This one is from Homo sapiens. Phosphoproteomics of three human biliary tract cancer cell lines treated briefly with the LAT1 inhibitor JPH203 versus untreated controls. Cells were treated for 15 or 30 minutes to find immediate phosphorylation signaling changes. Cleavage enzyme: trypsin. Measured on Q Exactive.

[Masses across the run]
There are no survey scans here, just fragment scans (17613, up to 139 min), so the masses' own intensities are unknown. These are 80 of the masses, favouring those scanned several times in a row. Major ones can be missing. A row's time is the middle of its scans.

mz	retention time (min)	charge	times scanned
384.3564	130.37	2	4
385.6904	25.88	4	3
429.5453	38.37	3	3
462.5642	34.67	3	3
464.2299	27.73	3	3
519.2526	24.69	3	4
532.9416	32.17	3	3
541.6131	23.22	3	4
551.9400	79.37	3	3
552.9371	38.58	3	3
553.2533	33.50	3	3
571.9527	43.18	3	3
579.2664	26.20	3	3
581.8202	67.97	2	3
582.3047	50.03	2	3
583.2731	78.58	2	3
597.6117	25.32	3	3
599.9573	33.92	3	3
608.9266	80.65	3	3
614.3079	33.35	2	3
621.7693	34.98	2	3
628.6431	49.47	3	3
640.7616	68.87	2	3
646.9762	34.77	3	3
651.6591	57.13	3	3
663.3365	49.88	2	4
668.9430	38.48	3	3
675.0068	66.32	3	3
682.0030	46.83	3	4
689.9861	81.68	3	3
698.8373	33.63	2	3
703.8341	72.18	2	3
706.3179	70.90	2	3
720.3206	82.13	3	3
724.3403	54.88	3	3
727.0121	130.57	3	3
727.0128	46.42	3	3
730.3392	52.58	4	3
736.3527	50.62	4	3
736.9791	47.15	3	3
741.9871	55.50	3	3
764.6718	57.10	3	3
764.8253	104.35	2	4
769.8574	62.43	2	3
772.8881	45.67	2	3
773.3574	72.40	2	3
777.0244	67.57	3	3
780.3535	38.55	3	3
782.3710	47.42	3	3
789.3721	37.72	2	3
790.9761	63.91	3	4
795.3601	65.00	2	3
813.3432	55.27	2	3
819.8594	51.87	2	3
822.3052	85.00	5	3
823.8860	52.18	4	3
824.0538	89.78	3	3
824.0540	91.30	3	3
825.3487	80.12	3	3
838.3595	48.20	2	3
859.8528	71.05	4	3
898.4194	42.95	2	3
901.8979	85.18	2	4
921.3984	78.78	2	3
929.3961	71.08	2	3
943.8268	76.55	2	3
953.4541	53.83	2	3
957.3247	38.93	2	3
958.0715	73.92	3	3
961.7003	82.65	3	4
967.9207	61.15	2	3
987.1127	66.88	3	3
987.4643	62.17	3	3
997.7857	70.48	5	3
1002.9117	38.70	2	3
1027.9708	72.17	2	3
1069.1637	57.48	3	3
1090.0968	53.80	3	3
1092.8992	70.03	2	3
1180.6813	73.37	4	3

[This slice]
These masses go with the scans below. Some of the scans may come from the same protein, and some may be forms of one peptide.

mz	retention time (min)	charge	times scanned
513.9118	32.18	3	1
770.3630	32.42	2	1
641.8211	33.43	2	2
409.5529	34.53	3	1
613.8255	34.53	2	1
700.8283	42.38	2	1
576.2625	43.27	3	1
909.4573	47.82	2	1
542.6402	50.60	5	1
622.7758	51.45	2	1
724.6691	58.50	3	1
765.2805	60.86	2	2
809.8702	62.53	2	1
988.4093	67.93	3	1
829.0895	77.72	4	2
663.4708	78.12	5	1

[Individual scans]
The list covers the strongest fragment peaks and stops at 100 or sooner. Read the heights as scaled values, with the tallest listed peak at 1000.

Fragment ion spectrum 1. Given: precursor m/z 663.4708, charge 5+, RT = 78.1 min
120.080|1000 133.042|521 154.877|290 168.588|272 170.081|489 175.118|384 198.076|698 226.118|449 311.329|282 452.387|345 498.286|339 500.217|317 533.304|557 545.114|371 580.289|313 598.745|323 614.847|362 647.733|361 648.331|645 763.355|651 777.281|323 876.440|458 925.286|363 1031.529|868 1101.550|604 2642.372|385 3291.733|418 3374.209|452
Best hit: (+229.16)-AM(+15.99)DNHS(+79.97)DS(+79.97)EEELAAFC(+57.02)PQLDDSTVAR (90%)
From: Reticulophagy regulator 3 (RETREG3, Q86VR2)
Explained peaks: immonium F 120.08, immonium C(cam) 133.04, y1+ 175.12, y5+ 533.30, b9-H3PO4++ 647.73, y6+ 648.33, y7+ 763.36, y8+ 876.44, y10+ 1101.55

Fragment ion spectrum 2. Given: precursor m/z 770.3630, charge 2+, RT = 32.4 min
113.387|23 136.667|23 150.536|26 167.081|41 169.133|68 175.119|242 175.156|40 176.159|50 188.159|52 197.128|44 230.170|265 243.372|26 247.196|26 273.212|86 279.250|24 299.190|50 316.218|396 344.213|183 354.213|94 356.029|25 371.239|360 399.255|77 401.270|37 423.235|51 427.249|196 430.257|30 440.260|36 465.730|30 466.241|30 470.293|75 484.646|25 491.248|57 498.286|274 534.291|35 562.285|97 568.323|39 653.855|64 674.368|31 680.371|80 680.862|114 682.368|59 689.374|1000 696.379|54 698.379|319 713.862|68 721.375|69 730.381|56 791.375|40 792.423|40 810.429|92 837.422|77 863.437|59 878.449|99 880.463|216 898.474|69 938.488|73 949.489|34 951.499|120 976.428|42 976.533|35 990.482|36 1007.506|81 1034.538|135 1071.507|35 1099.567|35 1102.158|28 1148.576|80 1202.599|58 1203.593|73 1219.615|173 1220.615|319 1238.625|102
Best hit: (+229.16)-NM(+15.99)APSQQS(+79.97)PVR (98%)
From: Abl interactor 2 (ABI2, Q9NYB9)
Explained peaks: y1+ 175.12, whole tag 230.17, a1+ 316.22, b1+ 344.21, y3-NH3+ 354.21, y3+ 371.24, b2-CH4SO+ 427.25, y4-H3PO4+ 440.26, b2+ 491.25, b3-CH4SO+ 498.29, a3+ 534.29, b3+ 562.29, y5-H3PO4+ 568.32, b5-CH4SO+ 682.37, y6-H3PO4+ 696.38, precursor-H3PO4++ 721.38, b6-CH4SO+ 810.43, y8-H3PO4+ 880.46, b7-CH4SO+ 938.49, y9-H3PO4+ 951.50, b8-H3PO4+ 1071.51

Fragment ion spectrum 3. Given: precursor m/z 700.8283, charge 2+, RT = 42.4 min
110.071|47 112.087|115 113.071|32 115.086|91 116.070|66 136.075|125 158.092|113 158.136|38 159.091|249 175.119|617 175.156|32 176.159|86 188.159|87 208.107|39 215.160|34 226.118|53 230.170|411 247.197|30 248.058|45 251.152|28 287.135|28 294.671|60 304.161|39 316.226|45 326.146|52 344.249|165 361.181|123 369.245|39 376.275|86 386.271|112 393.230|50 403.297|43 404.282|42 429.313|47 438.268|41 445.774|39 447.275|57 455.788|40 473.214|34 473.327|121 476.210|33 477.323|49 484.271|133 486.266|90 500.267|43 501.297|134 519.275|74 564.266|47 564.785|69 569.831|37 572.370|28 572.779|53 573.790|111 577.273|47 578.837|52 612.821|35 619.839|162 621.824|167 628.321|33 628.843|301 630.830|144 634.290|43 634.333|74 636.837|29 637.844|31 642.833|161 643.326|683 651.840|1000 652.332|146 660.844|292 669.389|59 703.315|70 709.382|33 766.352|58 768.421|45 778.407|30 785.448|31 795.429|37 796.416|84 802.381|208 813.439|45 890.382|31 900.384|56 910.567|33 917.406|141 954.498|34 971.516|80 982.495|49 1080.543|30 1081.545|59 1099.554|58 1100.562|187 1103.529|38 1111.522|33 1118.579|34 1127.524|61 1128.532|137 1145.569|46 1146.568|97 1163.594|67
Best hit: (+229.16)-RDVS(+79.97)GSWER (99%)
From: Reticulophagy regulator 3 (RETREG3, Q86VR2)
Explained peaks: immonium R-NH3 112.09, y1-NH3+ 158.09, immonium W 159.09, y1+ 175.12, whole tag 230.17, y2-NH3+ 287.14, y2+ 304.16, b1+ 386.27, y3-NH3+ 473.21, b2-NH3+ 484.27, b7-H3PO4++ 500.27, b2+ 501.30, b8-H3PO4++ 564.79, a3+ 572.37, y4+ 577.27, y5+ 634.29, precursor-H3PO4++ 651.84, b4-H3PO4+ 669.39, y6-H3PO4+ 703.32, y7-H3PO4+ 802.38, b6-H3PO4+ 813.44, y8-H3PO4+ 917.41

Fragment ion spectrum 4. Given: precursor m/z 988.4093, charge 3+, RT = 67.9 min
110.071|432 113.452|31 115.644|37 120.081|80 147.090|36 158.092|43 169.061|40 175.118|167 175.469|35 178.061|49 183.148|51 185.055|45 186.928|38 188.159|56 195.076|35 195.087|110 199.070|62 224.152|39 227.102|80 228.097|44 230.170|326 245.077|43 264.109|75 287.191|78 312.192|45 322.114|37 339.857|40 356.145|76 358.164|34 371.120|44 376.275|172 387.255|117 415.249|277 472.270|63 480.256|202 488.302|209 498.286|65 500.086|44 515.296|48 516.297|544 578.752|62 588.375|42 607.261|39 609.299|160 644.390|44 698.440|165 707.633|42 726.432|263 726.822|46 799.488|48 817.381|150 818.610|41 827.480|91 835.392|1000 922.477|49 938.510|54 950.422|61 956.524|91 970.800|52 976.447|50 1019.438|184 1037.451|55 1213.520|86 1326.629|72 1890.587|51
Best hit: (+229.16)-GQTPLTEGS(+79.97)EDLDGHS(+79.97)DPEESFAR (99%)
From: Reticulophagy regulator 3 (RETREG3, Q86VR2)
Explained peaks: immonium H 110.07, immonium F 120.08, y1-NH3+ 158.09, y1+ 175.12, internal GH 195.09, internal PE 227.10, whole tag 230.17, internal ED 245.08, b1+ 287.19, internal TPL 312.19, internal PEE 356.15, a2+ 387.26, b2+ 415.25, y4+ 480.26, a3+ 488.30, b3-H2O+ 498.29, b3+ 516.30, y10-H3PO4++ 578.75, y11-H3PO4++ 607.26, y5+ 609.30, a5+ 698.44, b5+ 726.43, a6+ 799.49, y7-H2O+ 817.38, b6+ 827.48, y7+ 835.39, b7-H2O+ 938.51, y8+ 950.42, b7+ 956.52, y9-H3PO4+ 1019.44, y11-H3PO4+ 1213.52, b11-H3PO4+ 1326.63

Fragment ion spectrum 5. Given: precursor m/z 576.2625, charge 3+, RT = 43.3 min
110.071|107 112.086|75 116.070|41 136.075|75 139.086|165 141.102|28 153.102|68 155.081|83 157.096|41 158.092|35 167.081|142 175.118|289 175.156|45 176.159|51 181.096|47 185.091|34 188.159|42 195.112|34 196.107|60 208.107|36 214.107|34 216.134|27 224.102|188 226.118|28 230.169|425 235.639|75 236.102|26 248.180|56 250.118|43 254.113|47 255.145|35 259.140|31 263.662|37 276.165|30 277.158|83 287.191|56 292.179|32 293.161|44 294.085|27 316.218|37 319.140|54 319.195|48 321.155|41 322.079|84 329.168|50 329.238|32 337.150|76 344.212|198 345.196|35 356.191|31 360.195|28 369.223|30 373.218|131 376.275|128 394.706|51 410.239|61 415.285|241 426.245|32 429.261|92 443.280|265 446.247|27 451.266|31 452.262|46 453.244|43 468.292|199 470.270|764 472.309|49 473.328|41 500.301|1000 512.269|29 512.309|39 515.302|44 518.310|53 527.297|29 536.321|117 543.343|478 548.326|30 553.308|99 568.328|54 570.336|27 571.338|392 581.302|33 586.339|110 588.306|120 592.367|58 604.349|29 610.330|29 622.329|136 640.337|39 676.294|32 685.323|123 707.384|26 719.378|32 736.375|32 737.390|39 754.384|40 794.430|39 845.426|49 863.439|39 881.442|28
Best hit: (+229.16)-GGVGAPGS(+79.97)PST(+79.97)PPTR (98%)
From: Protein phosphatase 1H (PPM1H, Q9ULR3)
Explained peaks: immonium R-NH3 112.09, internal PG 155.08, internal GV 157.10, y1-NH3+ 158.09, internal PS-H2O 167.08, y1+ 175.12, internal PS 185.09, internal PP 195.11, internal GAP 226.12, whole tag 230.17, y4++ 235.64, y2-NH3+ 259.14, y2+ 276.17, y5-H3PO4++ 277.16, b1+ 287.19, a2+ 316.22, internal PGS(+79.97) 322.08, b2+ 344.21, y3-NH3+ 356.19, y3+ 373.22, a3+ 415.29, b3+ 443.28, y4-H2O+ 452.26, y4-NH3+ 453.24, y4+ 470.27, a4+ 472.31, b4+ 500.30, a5+ 543.34, y5-H3PO4+ 553.31, b5+ 571.34, y6-H3PO4+ 640.34, y7-H3PO4+ 737.39, b8-H3PO4+ 794.43

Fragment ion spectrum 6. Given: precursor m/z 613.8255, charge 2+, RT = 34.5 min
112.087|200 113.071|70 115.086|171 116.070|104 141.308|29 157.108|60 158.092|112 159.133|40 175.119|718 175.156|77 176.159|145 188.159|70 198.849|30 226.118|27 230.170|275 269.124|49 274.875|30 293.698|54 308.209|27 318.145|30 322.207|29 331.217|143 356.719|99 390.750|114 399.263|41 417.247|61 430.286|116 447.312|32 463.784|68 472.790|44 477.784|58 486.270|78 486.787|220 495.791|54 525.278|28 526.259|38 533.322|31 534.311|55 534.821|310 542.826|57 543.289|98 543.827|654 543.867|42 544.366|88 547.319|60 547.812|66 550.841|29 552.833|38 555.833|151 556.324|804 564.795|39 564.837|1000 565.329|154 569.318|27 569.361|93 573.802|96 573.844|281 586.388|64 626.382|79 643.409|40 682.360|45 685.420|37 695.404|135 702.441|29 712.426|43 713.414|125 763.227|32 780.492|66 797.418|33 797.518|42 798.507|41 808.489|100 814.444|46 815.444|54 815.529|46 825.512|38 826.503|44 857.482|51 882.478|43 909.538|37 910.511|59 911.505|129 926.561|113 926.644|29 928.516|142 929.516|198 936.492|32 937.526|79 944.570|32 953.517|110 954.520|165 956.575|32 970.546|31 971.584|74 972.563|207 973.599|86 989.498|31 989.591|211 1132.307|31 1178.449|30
Best hit: (+229.16)-TVRGS(+79.97)LER (99%)
From: Caveolae-associated protein 1 (CAVIN1, Q6NZI2)
Explained peaks: immonium R-NH3 112.09, y1-H2O+ 157.11, y1-NH3+ 158.09, y1+ 175.12, whole tag 230.17, b4++ 322.21, b1+ 331.22, b5-H3PO4++ 356.72, y3+ 417.25, b2+ 430.29, b7-H3PO4++ 477.78, y4-H3PO4+ 486.27, y5-H3PO4+ 543.29, precursor-H3PO4++ 564.84, b3-NH3+ 569.36, b3+ 586.39, b4-NH3+ 626.38, b4+ 643.41, b5-H3PO4+ 712.43, b6-H3PO4+ 825.51

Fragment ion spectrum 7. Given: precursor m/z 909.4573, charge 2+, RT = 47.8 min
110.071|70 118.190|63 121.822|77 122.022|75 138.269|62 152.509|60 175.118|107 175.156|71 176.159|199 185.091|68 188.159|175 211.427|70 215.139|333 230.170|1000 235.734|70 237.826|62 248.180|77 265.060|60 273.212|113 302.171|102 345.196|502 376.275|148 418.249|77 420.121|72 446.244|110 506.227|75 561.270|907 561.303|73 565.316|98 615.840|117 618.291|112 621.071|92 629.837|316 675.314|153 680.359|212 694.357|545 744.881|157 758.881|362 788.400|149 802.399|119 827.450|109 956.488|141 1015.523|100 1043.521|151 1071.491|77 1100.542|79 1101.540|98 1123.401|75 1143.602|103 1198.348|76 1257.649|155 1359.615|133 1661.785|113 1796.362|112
Best hit: (+229.16)-DTDGGPK(+229.16)EEESPV (90%)
From: Monocarboxylate transporter 1 (SLC16A1, P53985)
Explained peaks: internal SP 185.09, y2+ 215.14, whole tag 230.17, y3+ 302.17, b1+ 345.20, a2+ 418.25, b2+ 446.24, b3+ 561.27, b7++ 565.32, b4+ 618.29, b8++ 629.84, b5+ 675.31, b9++ 694.36, b10++ 758.88, b11++ 802.40, y8+ 1143.60, y10+ 1257.65

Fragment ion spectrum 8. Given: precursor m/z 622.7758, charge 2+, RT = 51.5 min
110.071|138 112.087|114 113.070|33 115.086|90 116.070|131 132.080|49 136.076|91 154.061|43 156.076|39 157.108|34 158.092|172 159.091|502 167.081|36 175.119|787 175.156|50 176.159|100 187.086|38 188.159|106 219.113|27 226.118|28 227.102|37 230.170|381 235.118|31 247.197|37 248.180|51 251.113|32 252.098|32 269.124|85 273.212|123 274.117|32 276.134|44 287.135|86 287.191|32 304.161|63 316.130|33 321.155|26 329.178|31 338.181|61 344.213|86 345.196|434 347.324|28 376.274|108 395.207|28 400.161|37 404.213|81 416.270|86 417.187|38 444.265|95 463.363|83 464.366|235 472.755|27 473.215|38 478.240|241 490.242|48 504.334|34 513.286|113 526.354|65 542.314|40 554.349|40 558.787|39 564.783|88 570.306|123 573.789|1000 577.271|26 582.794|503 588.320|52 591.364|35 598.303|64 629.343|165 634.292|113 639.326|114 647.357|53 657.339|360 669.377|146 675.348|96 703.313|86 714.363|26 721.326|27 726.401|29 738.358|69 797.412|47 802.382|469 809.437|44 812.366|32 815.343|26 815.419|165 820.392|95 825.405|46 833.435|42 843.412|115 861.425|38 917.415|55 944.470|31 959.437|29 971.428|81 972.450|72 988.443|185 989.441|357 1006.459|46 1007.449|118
Relative to scan 3, this peptide measures about 156.11 Da lighter. Recurring here: that scan's y1+, y2+, y4+ and y5+. Shifted by that mass: that scan's b2+ to 345.20 (b1+ here).
Best hit: (+229.16)-DVS(+79.97)GSWER (90%)
From: Reticulophagy regulator 3 (RETREG3, Q86VR2)
Explained peaks: immonium R-NH3 112.09, y1-H2O+ 157.11, y1-NH3+ 158.09, immonium W 159.09, y1+ 175.12, whole tag 230.17, internal SW 274.12, y2-NH3+ 287.14, y2+ 304.16, internal WE 316.13, b1+ 345.20, a2+ 416.27, b2+ 444.27, y3-NH3+ 473.22, y3+ 490.24, b3-H3PO4+ 513.29, b4-H3PO4+ 570.31, precursor-H3PO4++ 573.79, y4+ 577.27, y5+ 634.29, b5-H3PO4+ 657.34, y6-H3PO4+ 703.31, y7-H3PO4+ 802.38, b6-H3PO4+ 843.41

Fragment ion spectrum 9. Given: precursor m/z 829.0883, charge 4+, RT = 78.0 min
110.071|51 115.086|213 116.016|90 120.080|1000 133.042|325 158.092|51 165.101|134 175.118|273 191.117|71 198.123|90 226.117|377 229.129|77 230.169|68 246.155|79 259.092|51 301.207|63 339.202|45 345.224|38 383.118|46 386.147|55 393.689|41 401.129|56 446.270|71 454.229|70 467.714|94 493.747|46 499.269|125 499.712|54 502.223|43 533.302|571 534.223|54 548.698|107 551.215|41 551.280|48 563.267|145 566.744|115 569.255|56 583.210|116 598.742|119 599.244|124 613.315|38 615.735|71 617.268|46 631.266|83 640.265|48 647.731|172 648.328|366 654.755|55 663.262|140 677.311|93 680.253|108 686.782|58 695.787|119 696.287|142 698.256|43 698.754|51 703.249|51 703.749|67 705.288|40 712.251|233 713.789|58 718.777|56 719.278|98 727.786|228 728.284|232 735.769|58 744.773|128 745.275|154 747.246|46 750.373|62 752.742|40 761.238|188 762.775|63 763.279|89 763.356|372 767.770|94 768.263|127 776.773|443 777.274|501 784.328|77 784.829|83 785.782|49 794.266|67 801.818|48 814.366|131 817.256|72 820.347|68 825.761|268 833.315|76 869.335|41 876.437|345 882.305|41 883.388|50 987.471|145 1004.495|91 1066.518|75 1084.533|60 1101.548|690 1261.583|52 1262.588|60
Same neutral mass as scan 1, in a different charge state and at about the same time. Shared peaks include scan 1's y1+, y5+, y6+, y7+, y8+ and y10+.
Best hit: (+229.16)-AM(+15.99)DNHS(+79.97)DS(+79.97)EEELAAFC(+57.02)PQLDDSTVAR (99%)
From: Reticulophagy regulator 3 (RETREG3, Q86VR2)
Explained peaks: immonium H 110.07, immonium F 120.08, immonium C(cam) 133.04, y1-NH3+ 158.09, y1+ 175.12, internal PQ-CO 198.12, internal PQ 226.12, y2-NH3+ 229.13, whole tag 230.17, y2+ 246.16, internal EE 259.09, b1+ 301.21, internal PQL 339.20, y3+ 345.22, internal C(+57.02)PQ 386.15, y4+ 446.27, internal PQLD 454.23, y9-H2O++ 493.75, b3-CH4SO+ 499.27, b7-H3PO4++ 499.71, y5+ 533.30, b7++ 548.70, y10++ 551.28, b3+ 563.27, internal PQLDD 569.26, b8-H3PO4++ 583.21, b4-CH4SO+ 613.32, b9-H3PO4++ 647.73, y6+ 648.33, b4+ 677.31, b10-H3PO4++ 712.25, b5-CH4SO+ 750.37, b10++ 761.24, y7+ 763.36, b11-H3PO4++ 776.77, b11-H3PO4++ 13C 777.27, b5+ 814.37, b11-NH3++ 817.26, b11++ 825.76, b12-H3PO4++ 833.32, y8+ 876.44, b12++ 882.31, b6-H3PO4+ 883.39, y9-NH3+ 987.47, y9+ 1004.50, y10-NH3+ 1084.53, y10+ 1101.55, y11+ 1261.58, y11+ 13C 1262.59

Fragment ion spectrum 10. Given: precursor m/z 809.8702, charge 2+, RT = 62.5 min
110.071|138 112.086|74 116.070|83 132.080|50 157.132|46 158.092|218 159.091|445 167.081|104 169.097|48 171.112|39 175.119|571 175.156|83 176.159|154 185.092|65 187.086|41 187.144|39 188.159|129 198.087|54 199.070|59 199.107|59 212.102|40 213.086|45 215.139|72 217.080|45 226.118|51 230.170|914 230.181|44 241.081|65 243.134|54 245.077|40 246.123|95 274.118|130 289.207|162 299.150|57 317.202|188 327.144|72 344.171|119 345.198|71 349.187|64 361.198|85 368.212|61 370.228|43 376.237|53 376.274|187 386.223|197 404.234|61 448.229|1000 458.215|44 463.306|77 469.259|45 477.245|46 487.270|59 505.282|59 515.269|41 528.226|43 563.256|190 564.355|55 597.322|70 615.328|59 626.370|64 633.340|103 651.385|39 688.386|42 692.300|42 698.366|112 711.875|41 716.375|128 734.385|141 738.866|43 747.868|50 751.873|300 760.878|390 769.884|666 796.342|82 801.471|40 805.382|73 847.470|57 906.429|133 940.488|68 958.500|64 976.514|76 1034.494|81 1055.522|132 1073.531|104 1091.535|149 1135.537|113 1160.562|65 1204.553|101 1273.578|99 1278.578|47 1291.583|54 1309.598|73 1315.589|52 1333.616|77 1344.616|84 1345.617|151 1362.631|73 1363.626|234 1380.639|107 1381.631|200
Best hit: (+229.16)-SS(+79.97)TQTLEDSWR (45%) / (+229.16)-SST(+79.97)QTLEDSWR (35%) / (+229.16)-SSTQT(+79.97)LEDSWR (15%)
These differ only in where the modification sits.
From: Protein KIBRA (WWC1, Q8IX03)
Explained peaks (best match): immonium R-NH3 112.09, y1-NH3+ 158.09, immonium W 159.09, y1+ 175.12, whole tag 230.17, a1+ 289.21, b1+ 317.20, y2-NH3+ 344.17, y2+ 361.20, b2-H3PO4+ 386.22, y3+ 448.23, b3-H3PO4+ 487.27, y4+ 563.26, b4-H3PO4+ 615.33, y5+ 692.30, b5-H3PO4+ 716.38, precursor-H3PO4++ 760.88, b5-H2O+ 796.34, y6+ 805.38, y7+ 906.43, b7-H3PO4+ 958.50, y8+ 1034.49, b8-H3PO4+ 1073.53, y9+ 1135.54, b9-H3PO4+ 1160.56, y10-H3PO4+ 1204.55

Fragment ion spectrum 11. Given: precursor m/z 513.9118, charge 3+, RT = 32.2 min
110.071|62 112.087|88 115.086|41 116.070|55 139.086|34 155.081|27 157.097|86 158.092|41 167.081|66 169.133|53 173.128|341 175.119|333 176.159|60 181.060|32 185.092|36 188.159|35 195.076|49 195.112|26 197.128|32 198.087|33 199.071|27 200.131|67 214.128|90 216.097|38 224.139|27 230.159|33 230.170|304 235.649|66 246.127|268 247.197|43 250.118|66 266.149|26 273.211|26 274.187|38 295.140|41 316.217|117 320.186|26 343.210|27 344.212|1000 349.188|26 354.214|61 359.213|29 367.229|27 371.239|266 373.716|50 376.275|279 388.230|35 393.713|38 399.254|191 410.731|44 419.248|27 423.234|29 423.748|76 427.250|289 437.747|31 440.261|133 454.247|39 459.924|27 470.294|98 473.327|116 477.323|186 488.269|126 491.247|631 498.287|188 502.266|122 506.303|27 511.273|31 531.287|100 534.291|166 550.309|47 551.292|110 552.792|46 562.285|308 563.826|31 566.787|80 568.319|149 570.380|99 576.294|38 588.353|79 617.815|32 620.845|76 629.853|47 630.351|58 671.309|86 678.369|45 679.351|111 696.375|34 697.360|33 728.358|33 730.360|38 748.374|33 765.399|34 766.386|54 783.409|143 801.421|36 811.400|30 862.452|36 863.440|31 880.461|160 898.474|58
Same neutral mass as scan 2, in a different charge state and at about the same time. Recurring here: that scan's b1+, b2+, b3+, y1+ and y3+.
Best hit: (+229.16)-NM(+15.99)APSQQS(+79.97)PVR (98%)
From: Abl interactor 2 (ABI2, Q9NYB9)
Explained peaks: immonium R-NH3 112.09, y1-NH3+ 158.09, y1+ 175.12, whole tag 230.17, y2+ 274.19, a1+ 316.22, b1+ 344.21, y3-NH3+ 354.21, y3+ 371.24, b2-CH4SO+ 427.25, y4-H3PO4+ 440.26, b2+ 491.25, b3-CH4SO+ 498.29, a3+ 534.29, b3+ 562.29, y5-H3PO4+ 568.32, y6-H3PO4+ 696.38, b5-H2O+ 728.36, y7-H3PO4+ 783.41, y8-H3PO4+ 880.46

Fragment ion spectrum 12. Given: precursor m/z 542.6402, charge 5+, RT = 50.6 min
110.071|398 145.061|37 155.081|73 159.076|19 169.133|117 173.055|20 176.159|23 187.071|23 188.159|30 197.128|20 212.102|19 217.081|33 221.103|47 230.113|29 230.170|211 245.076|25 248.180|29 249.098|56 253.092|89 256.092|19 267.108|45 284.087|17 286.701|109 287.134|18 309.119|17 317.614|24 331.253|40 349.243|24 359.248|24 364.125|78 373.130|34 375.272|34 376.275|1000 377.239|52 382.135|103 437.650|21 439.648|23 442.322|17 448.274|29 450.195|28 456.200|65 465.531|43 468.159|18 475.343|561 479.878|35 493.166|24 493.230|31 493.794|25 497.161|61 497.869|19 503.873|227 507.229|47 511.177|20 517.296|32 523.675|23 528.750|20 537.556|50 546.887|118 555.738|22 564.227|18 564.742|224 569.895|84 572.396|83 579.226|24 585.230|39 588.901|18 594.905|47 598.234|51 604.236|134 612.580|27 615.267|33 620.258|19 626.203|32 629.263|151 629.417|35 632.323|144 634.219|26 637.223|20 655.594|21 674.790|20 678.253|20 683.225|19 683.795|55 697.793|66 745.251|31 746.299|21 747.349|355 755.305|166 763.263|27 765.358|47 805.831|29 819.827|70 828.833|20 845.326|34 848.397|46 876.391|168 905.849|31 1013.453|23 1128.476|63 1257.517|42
Best hit: (+229.16)-FAS(+79.97)DDEHDEHDENGATGPVK(+229.16) selected as M+1 (85%)
From: Lupus La protein (SSB, P05455)
Explained peaks: immonium H 110.07, internal GP 155.08, internal TG 159.08, internal PV-CO 169.13, internal PV 197.13, internal GAT-H2O 212.10, internal DE-CO 217.08, internal GAT 230.11, whole tag 230.17, internal DE 245.08, internal EH-H2O 249.10, internal HD 253.09, internal EH 267.11, y3++ 286.70, internal GATG 287.13, a1+ 349.24, y1-NH3+ 359.25, internal DEH-H2O 364.13, y1+ 376.28, b1+ 377.24, internal DEH 382.14, b2+ 448.27, y2+ 475.34, internal DDEH 497.16, b7-H3PO4++ 507.23, internal EHDE 511.18, b3-H3PO4+ 517.30, b8-H3PO4++ 564.74, y3+ 572.40, b3+ 615.27, b9-H3PO4++ 629.26, y4+ 629.42, b4-H3PO4+ 632.32, b9++ 678.25, b10-H3PO4++ 697.79, b5-H3PO4+ 747.35, b11-H3PO4++ 755.31, b12-H3PO4++ 819.83, b5+ 845.33, b6-H3PO4+ 876.39, b7-H3PO4+ 1013.45, b8-H3PO4+ 1128.48, b9-H3PO4+ 1257.52

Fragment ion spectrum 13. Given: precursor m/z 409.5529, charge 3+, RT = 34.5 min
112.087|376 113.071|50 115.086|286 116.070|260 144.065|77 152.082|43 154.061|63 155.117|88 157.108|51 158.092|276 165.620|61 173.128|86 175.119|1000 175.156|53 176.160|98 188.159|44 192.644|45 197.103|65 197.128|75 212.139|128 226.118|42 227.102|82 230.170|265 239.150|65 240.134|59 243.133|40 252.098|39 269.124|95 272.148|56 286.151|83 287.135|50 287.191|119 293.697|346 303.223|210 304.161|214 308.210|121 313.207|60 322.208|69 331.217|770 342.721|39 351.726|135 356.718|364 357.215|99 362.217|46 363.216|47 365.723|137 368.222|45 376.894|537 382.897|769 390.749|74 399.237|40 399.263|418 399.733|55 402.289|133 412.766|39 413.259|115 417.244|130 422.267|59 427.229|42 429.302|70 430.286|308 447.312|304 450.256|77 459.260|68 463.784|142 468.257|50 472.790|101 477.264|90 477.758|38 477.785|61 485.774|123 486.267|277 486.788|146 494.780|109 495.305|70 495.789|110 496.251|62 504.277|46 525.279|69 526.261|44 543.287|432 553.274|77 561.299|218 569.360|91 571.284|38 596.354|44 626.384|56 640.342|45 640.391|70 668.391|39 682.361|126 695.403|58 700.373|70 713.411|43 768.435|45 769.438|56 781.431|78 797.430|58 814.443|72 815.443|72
The same neutral mass as scan 6, in a different charge state and at about the same time. Recurring here: that scan's b1+, b2+, b4++, y1+ and y3+.
Best hit: (+229.16)-TVRGS(+79.97)LER (99%)
From: Caveolae-associated protein 1 (CAVIN1, Q6NZI2)
Explained peaks: immonium R-NH3 112.09, y1-H2O+ 157.11, y1-NH3+ 158.09, y1+ 175.12, whole tag 230.17, internal LE 243.13, y5-H3PO4++ 272.15, y2-H2O+ 286.15, y2-NH3+ 287.14, b3++ 293.70, a1+ 303.22, y2+ 304.16, b4++ 322.21, b1+ 331.22, b5-H3PO4++ 356.72, precursor-H3PO4+++ 376.89, y3-H2O+ 399.24, y7-H3PO4++ 399.73, a2+ 402.29, b6-H3PO4++ 413.26, y3+ 417.24, b2+ 430.29, b7-H3PO4++ 477.79, y4-H3PO4+ 486.27, y5-H3PO4+ 543.29, b3-NH3+ 569.36, b4-NH3+ 626.38

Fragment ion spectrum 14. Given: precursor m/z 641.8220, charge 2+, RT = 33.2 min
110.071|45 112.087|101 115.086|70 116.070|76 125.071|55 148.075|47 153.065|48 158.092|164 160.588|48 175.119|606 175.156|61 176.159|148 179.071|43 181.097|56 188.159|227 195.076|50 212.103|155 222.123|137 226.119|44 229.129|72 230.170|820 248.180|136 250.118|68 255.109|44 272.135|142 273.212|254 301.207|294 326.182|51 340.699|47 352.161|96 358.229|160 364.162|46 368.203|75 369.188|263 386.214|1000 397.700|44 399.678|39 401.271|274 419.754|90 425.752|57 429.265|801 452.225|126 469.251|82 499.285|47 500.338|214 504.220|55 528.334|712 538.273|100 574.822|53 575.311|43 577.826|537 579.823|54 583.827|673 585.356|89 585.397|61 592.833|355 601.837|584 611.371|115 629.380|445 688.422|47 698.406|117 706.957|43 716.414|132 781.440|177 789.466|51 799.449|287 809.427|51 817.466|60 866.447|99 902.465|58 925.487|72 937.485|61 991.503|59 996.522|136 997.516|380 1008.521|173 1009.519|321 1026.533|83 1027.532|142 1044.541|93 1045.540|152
Best hit: (+229.16)-AGAVTST(+79.97)PNR (98%)
From: Protein phosphatase 1H (PPM1H, Q9ULR3)
Explained peaks: immonium R-NH3 112.09, y1-NH3+ 158.09, y1+ 175.12, internal PN 212.10, whole tag 230.17, y2-NH3+ 272.14, a1+ 273.21, b1+ 301.21, b2+ 358.23, y3-H2O+ 368.20, y3-NH3+ 369.19, y3+ 386.21, a3+ 401.27, b3+ 429.27, y4-H3PO4+ 469.25, a4+ 500.34, b4+ 528.33, precursor-H3PO4++ 592.83, b5-H2O+ 611.37, b5+ 629.38, a6+ 688.42, b6-H2O+ 698.41, b6+ 716.41, b7-H3PO4+ 799.45

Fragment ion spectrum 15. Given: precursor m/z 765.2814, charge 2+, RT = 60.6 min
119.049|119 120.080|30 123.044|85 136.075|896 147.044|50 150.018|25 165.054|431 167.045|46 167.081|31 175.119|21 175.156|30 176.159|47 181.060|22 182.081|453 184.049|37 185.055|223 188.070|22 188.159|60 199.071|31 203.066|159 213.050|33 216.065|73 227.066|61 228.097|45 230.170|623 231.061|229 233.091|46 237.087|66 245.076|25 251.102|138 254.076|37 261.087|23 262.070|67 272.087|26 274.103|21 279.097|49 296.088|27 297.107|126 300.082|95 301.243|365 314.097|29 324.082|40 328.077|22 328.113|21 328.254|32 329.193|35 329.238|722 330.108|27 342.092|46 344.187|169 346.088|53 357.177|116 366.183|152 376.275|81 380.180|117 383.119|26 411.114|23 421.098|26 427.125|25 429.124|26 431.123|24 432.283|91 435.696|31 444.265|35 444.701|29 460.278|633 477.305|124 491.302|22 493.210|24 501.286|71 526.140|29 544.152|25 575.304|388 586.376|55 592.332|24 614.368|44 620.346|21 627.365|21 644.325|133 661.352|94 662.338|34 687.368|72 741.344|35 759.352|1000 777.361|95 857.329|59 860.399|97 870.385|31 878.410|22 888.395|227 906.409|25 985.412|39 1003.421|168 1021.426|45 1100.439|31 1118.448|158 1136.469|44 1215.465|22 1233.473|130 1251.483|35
Best hit: (+229.16)-HGAS(+79.97)VNY(+79.97)DDY (90%)
From: Augurin (ECRG4, Q9H1Z8)
Explained peaks: immonium Y 136.08, y1+ 182.08, whole tag 230.17, y2-H2O+ 279.10, y2+ 297.11, b7+ 1118.45, b8-H2O+ 1215.47, b8+ 1233.47

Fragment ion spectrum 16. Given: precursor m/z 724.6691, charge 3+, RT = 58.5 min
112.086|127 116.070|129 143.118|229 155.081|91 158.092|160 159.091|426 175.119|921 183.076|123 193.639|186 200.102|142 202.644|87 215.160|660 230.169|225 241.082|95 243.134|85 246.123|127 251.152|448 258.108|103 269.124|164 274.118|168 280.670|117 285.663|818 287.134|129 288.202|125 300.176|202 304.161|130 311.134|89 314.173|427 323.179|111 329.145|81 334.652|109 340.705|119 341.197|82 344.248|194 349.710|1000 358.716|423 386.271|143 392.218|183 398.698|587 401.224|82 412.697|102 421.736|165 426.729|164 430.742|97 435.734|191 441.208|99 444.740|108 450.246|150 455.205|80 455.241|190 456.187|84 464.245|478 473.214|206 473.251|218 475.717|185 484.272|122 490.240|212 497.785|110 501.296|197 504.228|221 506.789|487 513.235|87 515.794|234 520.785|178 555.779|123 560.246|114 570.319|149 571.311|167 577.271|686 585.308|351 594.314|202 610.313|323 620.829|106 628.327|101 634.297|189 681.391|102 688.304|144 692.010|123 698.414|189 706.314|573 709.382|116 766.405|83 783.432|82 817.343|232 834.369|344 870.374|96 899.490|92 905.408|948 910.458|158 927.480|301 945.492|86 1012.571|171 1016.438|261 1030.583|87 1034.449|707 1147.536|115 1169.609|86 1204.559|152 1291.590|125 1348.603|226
Best hit: (+229.16)-RDS(+79.97)GVGSGLEAQESWER (99%)
From: Sterol regulatory element-binding protein cleavage-activating protein (SCAP, Q12770)
Explained peaks: immonium R-NH3 112.09, y1-NH3+ 158.09, immonium W 159.09, y1+ 175.12, b1++ 193.64, internal AQ 200.10, whole tag 230.17, internal LE 243.13, internal SW-CO 246.12, b2++ 251.15, internal QE 258.11, internal SW 274.12, b3-H3PO4++ 285.66, y2-NH3+ 287.13, y2+ 304.16, internal EAQ-H2O 311.13, b4-H3PO4++ 314.17, internal EAQ 329.15, b3++ 334.65, b1+ 386.27, b6-H3PO4++ 392.22, b5++ 412.70, b7-H3PO4++ 435.73, b6++ 441.21, b8-H3PO4++ 464.25, y3-NH3+ 473.21, b7-H2O++ 475.72, b2-NH3+ 484.27, y3+ 490.24, b2+ 501.30, b8-H2O++ 504.23, b8++ 513.24, b9-H3PO4++ 520.79, y4-NH3+ 560.25, b3-H3PO4+ 570.32, y4+ 577.27, b10-H3PO4++ 585.31, b11-H3PO4++ 620.83, b10++ 634.30, y5-H2O+ 688.30, precursor-H3PO4+++ 692.01, y5+ 706.31, b6-H3PO4+ 783.43, y6-NH3+ 817.34, y6+ 834.37, y7+ 905.41, b8-H3PO4+ 927.48, y8-H2O+ 1016.44, y8+ 1034.45, y9+ 1147.54, b10-H3PO4+ 1169.61, y10+ 1204.56, y11+ 1291.59, y12+ 1348.60

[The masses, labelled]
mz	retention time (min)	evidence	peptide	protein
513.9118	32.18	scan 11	(+229.16)-NM(+15.99)APSQQS(+79.97)PVR	ABI2
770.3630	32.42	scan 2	(+229.16)-NM(+15.99)APSQQS(+79.97)PVR	ABI2
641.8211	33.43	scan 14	(+229.16)-AGAVTST(+79.97)PNR	PPM1H
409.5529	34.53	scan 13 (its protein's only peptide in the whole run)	(+229.16)-TVRGS(+79.97)LER	CAVIN1 (rests on one peptide)
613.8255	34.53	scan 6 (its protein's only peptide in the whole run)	(+229.16)-TVRGS(+79.97)LER	CAVIN1 (rests on one peptide)
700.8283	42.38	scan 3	(+229.16)-RDVS(+79.97)GSWER	RETREG3
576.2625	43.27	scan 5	(+229.16)-GGVGAPGS(+79.97)PST(+79.97)PPTR	PPM1H
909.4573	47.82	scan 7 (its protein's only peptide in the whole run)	(+229.16)-DTDGGPK(+229.16)EEESPV	SLC16A1 (rests on one peptide)
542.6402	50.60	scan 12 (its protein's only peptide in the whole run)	(+229.16)-FAS(+79.97)DDEHDEHDENGATGPVK(+229.16) selected as M+1	SSB (rests on one peptide)
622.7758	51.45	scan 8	(+229.16)-DVS(+79.97)GSWER	RETREG3
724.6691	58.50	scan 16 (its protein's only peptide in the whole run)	(+229.16)-RDS(+79.97)GVGSGLEAQESWER	SCAP (rests on one peptide)
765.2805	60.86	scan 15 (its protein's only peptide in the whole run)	(+229.16)-HGAS(+79.97)VNY(+79.97)DDY	ECRG4 (rests on one peptide)
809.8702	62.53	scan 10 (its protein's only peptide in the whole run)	(+229.16)-SS(+79.97)TQTLEDSWR (site uncertain)	WWC1 (rests on one peptide)
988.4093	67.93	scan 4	(+229.16)-GQTPLTEGS(+79.97)EDLDGHS(+79.97)DPEESFAR	RETREG3
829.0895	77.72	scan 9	(+229.16)-AM(+15.99)DNHS(+79.97)DS(+79.97)EEELAAFC(+57.02)PQLDDSTVAR	RETREG3
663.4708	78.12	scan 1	(+229.16)-AM(+15.99)DNHS(+79.97)DS(+79.97)EEELAAFC(+57.02)PQLDDSTVAR	RETREG3

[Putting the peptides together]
- Scans 1, 3, 4, 8 and 9: 4 peptides of Reticulophagy regulator 3 (RETREG3, Q86VR2). These scans cover residues 23-31, 253-278 and 305-328 of its 466 residues.
- Scans 5 and 14: 2 peptides of Protein phosphatase 1H (PPM1H, Q9ULR3). These scans cover residues 107-116 and 214-228 of its 514 residues.